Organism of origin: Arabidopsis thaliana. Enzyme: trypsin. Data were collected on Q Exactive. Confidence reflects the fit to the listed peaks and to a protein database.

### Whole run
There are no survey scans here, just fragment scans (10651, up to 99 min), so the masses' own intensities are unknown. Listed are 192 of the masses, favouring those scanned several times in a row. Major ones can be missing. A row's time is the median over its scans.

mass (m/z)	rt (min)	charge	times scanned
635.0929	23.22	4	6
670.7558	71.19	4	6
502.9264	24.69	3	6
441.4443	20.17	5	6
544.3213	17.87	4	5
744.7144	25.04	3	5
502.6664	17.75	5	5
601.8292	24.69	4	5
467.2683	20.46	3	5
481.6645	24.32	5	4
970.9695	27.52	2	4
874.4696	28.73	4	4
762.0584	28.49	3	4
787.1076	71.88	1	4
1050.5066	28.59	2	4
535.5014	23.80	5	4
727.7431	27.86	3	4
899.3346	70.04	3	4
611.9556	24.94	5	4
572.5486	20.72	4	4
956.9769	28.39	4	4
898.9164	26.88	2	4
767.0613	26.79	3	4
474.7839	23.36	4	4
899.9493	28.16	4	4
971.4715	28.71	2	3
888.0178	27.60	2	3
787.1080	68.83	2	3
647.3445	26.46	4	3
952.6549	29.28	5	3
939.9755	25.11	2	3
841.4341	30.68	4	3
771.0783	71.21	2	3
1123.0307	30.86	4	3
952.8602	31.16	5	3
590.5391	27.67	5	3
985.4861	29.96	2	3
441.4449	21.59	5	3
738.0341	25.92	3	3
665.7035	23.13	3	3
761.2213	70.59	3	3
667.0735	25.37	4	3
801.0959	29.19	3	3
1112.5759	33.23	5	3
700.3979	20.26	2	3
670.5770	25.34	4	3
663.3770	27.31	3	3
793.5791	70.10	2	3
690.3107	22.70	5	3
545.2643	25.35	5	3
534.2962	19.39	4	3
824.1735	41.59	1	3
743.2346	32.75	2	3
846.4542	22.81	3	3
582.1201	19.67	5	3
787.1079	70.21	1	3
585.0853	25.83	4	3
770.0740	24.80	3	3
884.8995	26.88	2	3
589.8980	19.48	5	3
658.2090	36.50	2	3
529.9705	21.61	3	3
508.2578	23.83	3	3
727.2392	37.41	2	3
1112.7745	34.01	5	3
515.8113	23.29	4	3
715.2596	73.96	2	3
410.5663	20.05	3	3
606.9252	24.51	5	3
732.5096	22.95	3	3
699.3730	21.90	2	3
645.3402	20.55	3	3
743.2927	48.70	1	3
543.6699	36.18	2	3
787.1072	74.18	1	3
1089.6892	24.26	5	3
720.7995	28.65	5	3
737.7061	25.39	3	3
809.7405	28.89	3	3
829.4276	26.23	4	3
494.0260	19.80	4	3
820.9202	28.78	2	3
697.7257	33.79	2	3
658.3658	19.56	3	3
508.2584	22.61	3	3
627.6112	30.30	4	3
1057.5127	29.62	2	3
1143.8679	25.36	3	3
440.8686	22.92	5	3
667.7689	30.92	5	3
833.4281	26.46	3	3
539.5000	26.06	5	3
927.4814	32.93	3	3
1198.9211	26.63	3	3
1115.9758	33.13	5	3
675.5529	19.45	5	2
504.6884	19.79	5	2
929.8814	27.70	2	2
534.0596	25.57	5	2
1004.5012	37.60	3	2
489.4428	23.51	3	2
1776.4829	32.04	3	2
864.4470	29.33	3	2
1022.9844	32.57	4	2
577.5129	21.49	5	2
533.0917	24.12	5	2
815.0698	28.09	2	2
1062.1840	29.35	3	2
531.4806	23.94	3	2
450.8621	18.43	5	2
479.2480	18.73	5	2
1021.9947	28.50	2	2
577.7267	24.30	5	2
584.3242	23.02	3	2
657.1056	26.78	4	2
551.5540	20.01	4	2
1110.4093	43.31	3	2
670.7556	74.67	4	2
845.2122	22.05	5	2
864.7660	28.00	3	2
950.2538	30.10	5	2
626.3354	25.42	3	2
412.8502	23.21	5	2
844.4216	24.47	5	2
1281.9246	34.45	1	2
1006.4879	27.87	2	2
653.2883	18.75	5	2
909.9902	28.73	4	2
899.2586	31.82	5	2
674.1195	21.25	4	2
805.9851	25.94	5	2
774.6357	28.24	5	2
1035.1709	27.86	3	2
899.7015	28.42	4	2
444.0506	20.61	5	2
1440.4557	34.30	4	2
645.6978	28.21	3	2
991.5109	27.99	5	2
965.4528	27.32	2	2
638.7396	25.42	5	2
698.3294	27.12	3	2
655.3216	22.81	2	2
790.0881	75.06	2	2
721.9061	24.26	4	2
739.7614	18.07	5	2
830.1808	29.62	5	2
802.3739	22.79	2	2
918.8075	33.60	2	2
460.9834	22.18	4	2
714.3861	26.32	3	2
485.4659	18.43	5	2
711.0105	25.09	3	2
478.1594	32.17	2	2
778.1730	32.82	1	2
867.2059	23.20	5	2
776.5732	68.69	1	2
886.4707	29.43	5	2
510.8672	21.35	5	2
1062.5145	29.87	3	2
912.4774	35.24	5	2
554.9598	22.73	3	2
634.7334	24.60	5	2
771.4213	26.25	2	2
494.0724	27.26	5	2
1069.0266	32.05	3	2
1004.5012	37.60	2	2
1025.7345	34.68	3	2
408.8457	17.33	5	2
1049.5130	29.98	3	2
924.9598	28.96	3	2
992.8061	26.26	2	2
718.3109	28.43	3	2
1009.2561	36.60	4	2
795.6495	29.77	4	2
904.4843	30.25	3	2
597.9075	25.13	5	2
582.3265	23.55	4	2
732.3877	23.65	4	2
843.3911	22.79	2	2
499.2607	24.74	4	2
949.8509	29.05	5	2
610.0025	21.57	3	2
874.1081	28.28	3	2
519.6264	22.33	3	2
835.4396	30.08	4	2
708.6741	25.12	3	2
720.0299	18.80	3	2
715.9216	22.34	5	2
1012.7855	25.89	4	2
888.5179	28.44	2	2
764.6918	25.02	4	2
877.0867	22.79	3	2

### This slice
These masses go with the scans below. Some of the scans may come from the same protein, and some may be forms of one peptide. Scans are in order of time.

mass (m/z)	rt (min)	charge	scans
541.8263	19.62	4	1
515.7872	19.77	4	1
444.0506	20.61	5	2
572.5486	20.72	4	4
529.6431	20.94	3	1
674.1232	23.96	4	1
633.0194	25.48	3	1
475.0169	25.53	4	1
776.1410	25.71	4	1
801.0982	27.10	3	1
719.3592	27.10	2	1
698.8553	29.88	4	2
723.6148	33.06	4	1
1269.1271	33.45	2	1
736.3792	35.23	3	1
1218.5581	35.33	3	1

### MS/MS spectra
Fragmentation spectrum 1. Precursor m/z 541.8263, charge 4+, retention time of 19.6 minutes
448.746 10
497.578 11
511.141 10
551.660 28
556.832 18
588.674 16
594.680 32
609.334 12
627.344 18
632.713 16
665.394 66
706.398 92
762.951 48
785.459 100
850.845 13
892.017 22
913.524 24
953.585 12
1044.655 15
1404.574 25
ID: GIVLEKIGIEAKQPNSAIRK
Match confidence: probable, 90%
Other possibilities: n/a
Identified fragments: 785.46 -> y7, 913.52 -> y8 +Q, 556.83 -> y10(2+) +AK, 706.40 -> y13(2+) +GIE, 762.95 -> y14(2+) +I, 551.66 -> y15(3+) +K, 594.68 -> y16(3+) +E, 665.39 -> y18(3+) +VL, 448.75 -> y8-NH3(2+)

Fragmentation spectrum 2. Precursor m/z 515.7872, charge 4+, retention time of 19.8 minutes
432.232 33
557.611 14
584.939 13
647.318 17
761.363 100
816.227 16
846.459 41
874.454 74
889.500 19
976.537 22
ID: GGRAASFNIIPSSTGAAKAVGK
Match confidence: uncertain, 60%
Other possibilities: something else (uncertain, 40%)
Identified fragments: 889.50 -> y10, 976.54 -> y11 +S, 647.32 -> b7, 761.36 -> b8 +N, 874.45 -> b9 +I

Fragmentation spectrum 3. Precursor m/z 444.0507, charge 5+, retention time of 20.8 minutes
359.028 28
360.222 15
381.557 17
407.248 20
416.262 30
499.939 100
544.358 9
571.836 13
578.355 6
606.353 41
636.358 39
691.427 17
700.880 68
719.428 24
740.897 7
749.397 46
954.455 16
ID: LRHAQLPEEARELEKQLR
Match confidence: probable, 90%
Other possibilities: n/a
Identified fragments: 416.26 -> y3 +QLR, 544.36 -> y4 +K, 571.84 -> y9(2+), 381.56 -> y9(3+), 636.36 -> y10(2+) +E, 700.88 -> y11(2+) +E, 749.40 -> y12(2+) +P, 499.94 -> y12(3+), 407.25 -> b3 +LRH, 606.35 -> b5 +AQ, 719.43 -> b6 +L, 360.22 -> b6(2+), 740.90 -> y12-NH3(2+), 578.36 -> a5

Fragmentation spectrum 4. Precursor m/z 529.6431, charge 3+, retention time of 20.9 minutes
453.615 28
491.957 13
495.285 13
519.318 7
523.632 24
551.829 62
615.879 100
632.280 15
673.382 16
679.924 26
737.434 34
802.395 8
ID: [Acetyl]-ADKKIRIGINGFGR
Match confidence: probable, 85%
Other possibilities: something else (outside chance, 15%)
Identified fragments: 495.29 -> y9(2+), 551.83 -> y10(2+) +I, 615.88 -> y11(2+) +K, 679.92 -> y12(2+) +K, 453.62 -> y12(3+), 737.43 -> y13(2+) +D, 491.96 -> y13(3+), 519.32 -> b9(2+), 523.63 -> prec-H2O(3+)

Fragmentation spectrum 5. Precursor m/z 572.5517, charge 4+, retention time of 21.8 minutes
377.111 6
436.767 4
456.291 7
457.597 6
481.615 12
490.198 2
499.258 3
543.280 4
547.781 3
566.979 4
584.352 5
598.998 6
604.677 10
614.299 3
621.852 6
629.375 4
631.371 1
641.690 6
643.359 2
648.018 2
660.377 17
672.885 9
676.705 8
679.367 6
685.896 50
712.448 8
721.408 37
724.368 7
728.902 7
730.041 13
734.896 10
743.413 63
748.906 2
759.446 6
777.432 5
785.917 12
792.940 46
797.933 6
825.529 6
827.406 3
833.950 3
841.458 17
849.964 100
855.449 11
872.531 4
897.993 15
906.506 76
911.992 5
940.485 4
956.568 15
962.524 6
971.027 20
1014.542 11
ID: VC[Carbamidomethyl]SELNVDGLRGDIVTNRAAK
Match confidence: secure, 99%
Other possibilities: n/a
Identified fragments: 660.38 -> y6, 759.45 -> y7 +V, 872.53 -> y8 +I, 436.77 -> y8(2+), 685.90 -> y13(2+), 457.60 -> y13(3+), 743.41 -> y14(2+) +D, 792.94 -> y15(2+) +V, 849.96 -> y16(2+) +N, 566.98 -> y16(3+), 906.51 -> y17(2+) +L, 604.68 -> y17(3+), 971.03 -> y18(2+) +E, 1014.54 -> y19(2+) +S, 676.71 -> y19(3+), 730.04 -> y20(3+) +C[Carbamidomethyl], 547.78 -> y20(4+), 734.90 -> y14-NH3(2+), 841.46 -> y16-NH3(2+), 897.99 -> y17-NH3(2+), 377.11 -> C[Carbamidomethyl]SE internal, 490.20 -> C[Carbamidomethyl]SEL internal

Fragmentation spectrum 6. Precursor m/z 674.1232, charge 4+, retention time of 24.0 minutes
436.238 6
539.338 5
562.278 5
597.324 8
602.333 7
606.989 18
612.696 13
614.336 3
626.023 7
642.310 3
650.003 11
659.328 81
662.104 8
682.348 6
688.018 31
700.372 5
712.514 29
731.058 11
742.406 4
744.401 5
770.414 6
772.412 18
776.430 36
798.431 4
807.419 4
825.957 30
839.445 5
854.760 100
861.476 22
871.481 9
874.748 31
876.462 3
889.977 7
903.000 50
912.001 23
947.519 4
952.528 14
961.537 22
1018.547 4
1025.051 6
ID: ALAALKGKDRVTPDDVATVIPNC[Carbamidomethyl]LR
Match confidence: probable, 90%
Other possibilities: n/a
Identified fragments: 562.28 -> y4, 659.33 -> y5 +P, 772.41 -> y6 +I, 871.48 -> y7 +V, 436.24 -> y7(2+), 776.43 -> b15(2+), 825.96 -> b16(2+) +V, 861.48 -> b17(2+) +A, 912.00 -> b18(2+) +T, 961.54 -> b19(2+) +V, 642.31 -> y5-NH3, 903.00 -> b18-H2O(2+), 952.53 -> b19-H2O(2+)

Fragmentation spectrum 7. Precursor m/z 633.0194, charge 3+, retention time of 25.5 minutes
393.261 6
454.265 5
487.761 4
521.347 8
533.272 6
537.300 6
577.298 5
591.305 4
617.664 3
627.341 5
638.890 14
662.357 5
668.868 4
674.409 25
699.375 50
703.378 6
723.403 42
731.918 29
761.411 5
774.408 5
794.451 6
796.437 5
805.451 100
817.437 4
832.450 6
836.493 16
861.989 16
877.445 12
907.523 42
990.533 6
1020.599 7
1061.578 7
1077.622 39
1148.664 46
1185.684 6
ID: SSIFDAKAGIALSDKFVK
Match confidence: secure, 99%
Other possibilities: n/a
Identified fragments: 521.35 -> y4, 723.40 -> y6 +SD, 836.49 -> y7 +L, 907.52 -> y8 +A, 454.27 -> y8(2+), 1020.60 -> y9 +I, 1077.62 -> y10 +G, 1148.66 -> y11 +A, 638.89 -> y12(2+) +K, 674.41 -> y13(2+) +A, 731.92 -> y14(2+) +D, 805.45 -> y15(2+) +F, 537.30 -> y15(3+), 861.99 -> y16(2+) +I, 877.45 -> b9, 990.53 -> b10 +I, 1061.58 -> b11 +A, 796.44 -> y15-H2O(2+), 817.44 -> b16-H2O(2+), 627.34 -> prec-NH3(3+)

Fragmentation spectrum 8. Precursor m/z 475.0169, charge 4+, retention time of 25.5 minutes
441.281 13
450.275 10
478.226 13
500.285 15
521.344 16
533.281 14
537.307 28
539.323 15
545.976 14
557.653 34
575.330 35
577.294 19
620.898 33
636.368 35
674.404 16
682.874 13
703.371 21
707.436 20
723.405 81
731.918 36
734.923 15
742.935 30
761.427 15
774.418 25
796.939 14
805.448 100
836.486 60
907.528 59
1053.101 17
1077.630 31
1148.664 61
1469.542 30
The same neutral mass as scan 7, at another charge and at about the same time. Shared peaks include scan 7's y7, y8, y10, y11, y13(2+), y14(2+), y15(2+) and y15(3+).
ID: SSIFDAKAGIALSDKFVK
Match confidence: secure, 99%
Other possibilities: n/a
Identified fragments: 521.34 -> y4, 636.37 -> y5 +D, 723.41 -> y6 +S, 836.49 -> y7 +L, 907.53 -> y8 +A, 1077.63 -> y10 +GI, 539.32 -> y10(2+), 1148.66 -> y11 +A, 674.40 -> y13(2+) +AK, 731.92 -> y14(2+) +D, 805.45 -> y15(2+) +F, 537.31 -> y15(3+), 796.94 -> y15-NH3(2+), 478.23 -> SDKF internal

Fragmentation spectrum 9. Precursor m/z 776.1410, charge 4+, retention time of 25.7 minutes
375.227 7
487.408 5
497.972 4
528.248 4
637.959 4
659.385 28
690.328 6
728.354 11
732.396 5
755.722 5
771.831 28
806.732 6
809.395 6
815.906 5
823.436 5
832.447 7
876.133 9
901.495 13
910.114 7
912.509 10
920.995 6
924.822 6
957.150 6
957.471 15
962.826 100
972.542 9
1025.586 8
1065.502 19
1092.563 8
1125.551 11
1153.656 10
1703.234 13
ID: SQDFEMAGSHRDREIELKAEIANVLSR
Match confidence: uncertain, 60%
Other possibilities: something else (uncertain, 40%)
Identified fragments: 659.39 -> y6, 901.50 -> y8 +EI, 972.54 -> y9 +A, 832.45 -> y22(3+), 962.83 -> y25(3+) +DFE, 1065.50 -> b18(2+)

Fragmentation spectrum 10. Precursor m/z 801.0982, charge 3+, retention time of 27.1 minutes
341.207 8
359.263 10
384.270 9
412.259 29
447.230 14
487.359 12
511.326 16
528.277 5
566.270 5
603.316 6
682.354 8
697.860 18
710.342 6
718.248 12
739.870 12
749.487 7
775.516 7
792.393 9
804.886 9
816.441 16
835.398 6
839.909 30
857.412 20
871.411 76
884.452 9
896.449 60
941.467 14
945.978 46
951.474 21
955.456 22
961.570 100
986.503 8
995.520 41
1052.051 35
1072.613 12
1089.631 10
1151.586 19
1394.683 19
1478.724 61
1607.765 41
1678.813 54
ID: VAQLVVLAEDC[Carbamidomethyl]NQPDYVKLVK
Match confidence: secure, 99%
Other possibilities: n/a
Identified fragments: 359.26 -> y3 +LVK, 487.36 -> y4 +K, 749.49 -> y6 +YV, 961.57 -> y8 +PD, 1089.63 -> y9 +Q, 682.35 -> y11(2+) +C[Carbamidomethyl]N, 1478.72 -> y12 +D, 739.87 -> y12(2+), 1607.77 -> y13 +E, 1678.81 -> y14 +A, 839.91 -> y14(2+), 896.45 -> y15(2+) +L, 945.98 -> y16(2+) +V, 995.52 -> y17(2+) +V, 1052.05 -> y18(2+) +L, 1151.59 -> y20(2+) +AQ, 412.26 -> b4, 511.33 -> b5 +V, 1072.61 -> y9-NH3, 986.50 -> y17-H2O(2+), 603.32 -> PDYVK internal

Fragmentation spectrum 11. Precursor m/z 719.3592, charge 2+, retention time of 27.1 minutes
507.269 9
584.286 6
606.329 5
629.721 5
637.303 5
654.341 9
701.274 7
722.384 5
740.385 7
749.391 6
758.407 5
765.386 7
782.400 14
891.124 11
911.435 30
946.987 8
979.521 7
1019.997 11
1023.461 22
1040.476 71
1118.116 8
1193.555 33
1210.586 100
ID: NLGIEEQFARFN
Match confidence: secure, 99%
Other possibilities: n/a
Identified fragments: 507.27 -> y4, 654.34 -> y5 +F, 782.40 -> y6 +Q, 911.44 -> y7 +E, 1040.48 -> y8 +E, 1210.59 -> y10 +GI, 637.30 -> y5-NH3, 1023.46 -> y8-NH3, 1193.56 -> y10-NH3

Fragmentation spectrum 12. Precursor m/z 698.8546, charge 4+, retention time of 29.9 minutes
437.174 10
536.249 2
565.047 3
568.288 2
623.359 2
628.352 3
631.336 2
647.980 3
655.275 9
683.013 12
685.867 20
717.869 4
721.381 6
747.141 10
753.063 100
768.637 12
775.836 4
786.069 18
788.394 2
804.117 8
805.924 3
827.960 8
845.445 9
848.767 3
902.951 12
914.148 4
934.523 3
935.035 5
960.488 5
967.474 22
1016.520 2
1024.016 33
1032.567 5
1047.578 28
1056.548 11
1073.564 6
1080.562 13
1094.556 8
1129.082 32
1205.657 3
ID: SYWVPLIEDSC[Carbamidomethyl]KQILDAARNTNAK
Match confidence: probable, 90%
Other possibilities: n/a
Identified fragments: 845.45 -> y8, 960.49 -> y9 +D, 1073.56 -> y10 +L, 902.95 -> y16(2+), 967.47 -> y17(2+) +E, 1024.02 -> y18(2+) +I, 683.01 -> y18(3+), 1080.56 -> y19(2+) +L, 1129.08 -> y20(2+) +P, 753.06 -> y20(3+), 786.07 -> y21(3+) +V, 437.17 -> b3 +SYW, 536.25 -> b4 +V, 1056.55 -> y10-NH3

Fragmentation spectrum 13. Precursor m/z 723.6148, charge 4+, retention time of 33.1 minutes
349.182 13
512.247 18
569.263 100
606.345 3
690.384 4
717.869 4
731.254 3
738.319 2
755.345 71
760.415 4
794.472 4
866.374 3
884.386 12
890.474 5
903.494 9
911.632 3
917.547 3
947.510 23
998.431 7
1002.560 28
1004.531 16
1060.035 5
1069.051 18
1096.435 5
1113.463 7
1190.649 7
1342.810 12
ID: AGIALSDKFVKLVSWYDNEWGYSSR
Match confidence: probable, 90%
Other possibilities: n/a
Identified fragments: 349.18 -> y3 +SSR, 512.25 -> y4 +Y, 569.26 -> y5 +G, 755.35 -> y6 +W, 884.39 -> y7 +E, 998.43 -> y8 +N, 1113.46 -> y9 +D, 903.49 -> b9, 1002.56 -> b10 +V, 1342.81 -> b13 +KLV, 947.51 -> b17(2+), 1004.53 -> b18(2+) +N, 1069.05 -> b19(2+) +E, 738.32 -> y6-NH3, 866.37 -> y7-H2O, 1096.44 -> y9-NH3

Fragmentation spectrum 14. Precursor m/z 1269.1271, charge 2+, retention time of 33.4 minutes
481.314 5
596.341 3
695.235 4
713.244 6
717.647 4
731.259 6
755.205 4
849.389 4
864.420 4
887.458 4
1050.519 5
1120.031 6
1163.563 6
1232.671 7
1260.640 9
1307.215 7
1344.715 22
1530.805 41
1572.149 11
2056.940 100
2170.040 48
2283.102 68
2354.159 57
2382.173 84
ID: LVSWYDNEWGYSSRVVDLIVH
Match confidence: probable, 90%
Other possibilities: n/a
Identified fragments: 481.31 -> y4, 596.34 -> y5 +D, 1344.72 -> y12, 1530.81 -> y13 +W, 887.46 -> y15(2+) +NE, 2056.94 -> b17, 2170.04 -> b18 +L, 2283.10 -> b19 +I, 2382.17 -> b20 +V

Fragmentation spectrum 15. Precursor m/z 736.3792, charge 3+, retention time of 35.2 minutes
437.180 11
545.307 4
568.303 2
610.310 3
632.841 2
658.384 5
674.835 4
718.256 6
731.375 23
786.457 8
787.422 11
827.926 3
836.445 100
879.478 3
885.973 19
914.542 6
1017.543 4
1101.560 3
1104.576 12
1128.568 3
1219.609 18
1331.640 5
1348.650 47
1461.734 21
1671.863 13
Relative to scan 12, this peptide measures about 585.27 Da lighter. Shared peaks include scan 12's b3. Shifted by that mass, divided by the ion's charge: that scan's y16(2+) to 610.31 (y11(2+) here), y17(2+) to 674.84 (y12(2+) here), y18(2+) to 731.38 (y13(2+) here), y20(2+) to 836.45 (y15(2+) here).
ID: SYWVPLIEDSCKQILDAAR
Match confidence: secure, 99%
Other possibilities: n/a
Identified fragments: 545.31 -> y5, 658.38 -> y6 +I, 786.46 -> y7 +Q, 914.54 -> y8 +K, 1017.54 -> y9 +C, 1104.58 -> y10 +S, 1219.61 -> y11 +D, 610.31 -> y11(2+), 1348.65 -> y12 +E, 674.84 -> y12(2+), 1461.73 -> y13 +I, 731.38 -> y13(2+), 1671.86 -> y15 +PL, 836.45 -> y15(2+), 885.97 -> y16(2+) +V, 437.18 -> b3 +SYW, 1331.64 -> y12-NH3, 827.93 -> y15-NH3(2+)

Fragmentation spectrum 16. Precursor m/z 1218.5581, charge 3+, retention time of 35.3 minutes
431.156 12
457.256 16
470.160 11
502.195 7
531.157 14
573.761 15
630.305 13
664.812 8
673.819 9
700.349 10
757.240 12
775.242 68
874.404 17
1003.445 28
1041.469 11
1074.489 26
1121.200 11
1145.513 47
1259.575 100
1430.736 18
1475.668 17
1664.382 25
ID: [Acetyl]-MEGAADQTTKALSELAMDSSTTLNAAESSAGDGAGPR
Match confidence: favoured, 80%
Other possibilities: MEGAADQTTK[Acetyl]ALSELAMDSSTTLNAAESSAGDGAGPR (outside chance, 5%)
Identified fragments, assuming the first: 457.26 -> y5, 700.35 -> y8 +AGD, 874.40 -> y10 +SS, 1003.45 -> y11 +E, 1074.49 -> y12 +A, 1145.51 -> y13 +A, 431.16 -> b4, 502.20 -> b5 +A, 573.76 -> b11(2+), 1259.58 -> b12 +L, 630.31 -> b12(2+), 673.82 -> b13(2+) +S, 1475.67 -> b14 +E, 664.81 -> b13-H2O(2+)

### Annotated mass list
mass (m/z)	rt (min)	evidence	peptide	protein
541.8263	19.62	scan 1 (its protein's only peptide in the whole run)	GIVLEKIGIEAKQPNSAIRK	RPS23A (or a close relative) (rests on one peptide)
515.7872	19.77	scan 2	GGRAASFNIIPSSTGAAKAVGK (uncertain)	GAPC2 (or a close relative), if the peptide is right
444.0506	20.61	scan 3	LRHAQLPEEARELEKQLR	CLPC2
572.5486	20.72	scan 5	VC[Carbamidomethyl]SELNVDGLRGDIVTNRAAK	CHLI1
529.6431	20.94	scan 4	[Acetyl]-ADKKIRIGINGFGR	GAPC2 (or a close relative)
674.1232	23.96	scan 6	ALAALKGKDRVTPDDVATVIPNC[Carbamidomethyl]LR	CHLI1
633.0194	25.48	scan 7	SSIFDAKAGIALSDKFVK	GAPC2 (or a close relative)
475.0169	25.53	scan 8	SSIFDAKAGIALSDKFVK	GAPC2 (or a close relative)
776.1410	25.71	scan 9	SQDFEMAGSHRDREIELKAEIANVLSR (uncertain)	CLPC2, if the peptide is right
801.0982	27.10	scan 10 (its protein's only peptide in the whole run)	VAQLVVLAEDC[Carbamidomethyl]NQPDYVKLVK	RPS12A (rests on one peptide)
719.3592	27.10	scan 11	NLGIEEQFARFN	PDE331
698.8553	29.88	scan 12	SYWVPLIEDSC[Carbamidomethyl]KQILDAARNTNAK	RPS10
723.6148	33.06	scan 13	AGIALSDKFVKLVSWYDNEWGYSSR	GAPC2 (or a close relative)
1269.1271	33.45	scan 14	LVSWYDNEWGYSSRVVDLIVH	GAPC2 (or a close relative)
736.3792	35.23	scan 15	SYWVPLIEDSCKQILDAAR	RPS10
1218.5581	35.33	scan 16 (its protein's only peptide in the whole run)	[Acetyl]-MEGAADQTTKALSELAMDSSTTLNAAESSAGDGAGPR (site uncertain)	At3g11710 (rests on one peptide)

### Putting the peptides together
- Scans 4, 7, 8, 13 and 14: 4 peptides of Glyceraldehyde-3-phosphate dehydrogenase GAPC2, cytosolic (GAPC2, Q9FX54). These scans cover residues 2-15 and 296-334 of its 338 residues. Each could also come from a close relative. Scan 2 may belong here too.
- Scans 5 and 6: 2 peptides of Magnesium-chelatase subunit ChlI-1, chloroplastic (CHLI1, P16127). These scans cover residues 353-398 of its 424 residues.
- Scans 12 and 15: 2 peptides of Small ribosomal subunit protein uS10c (RPS10, Q9LK61). These scans cover residues 101-124 of its 191 residues.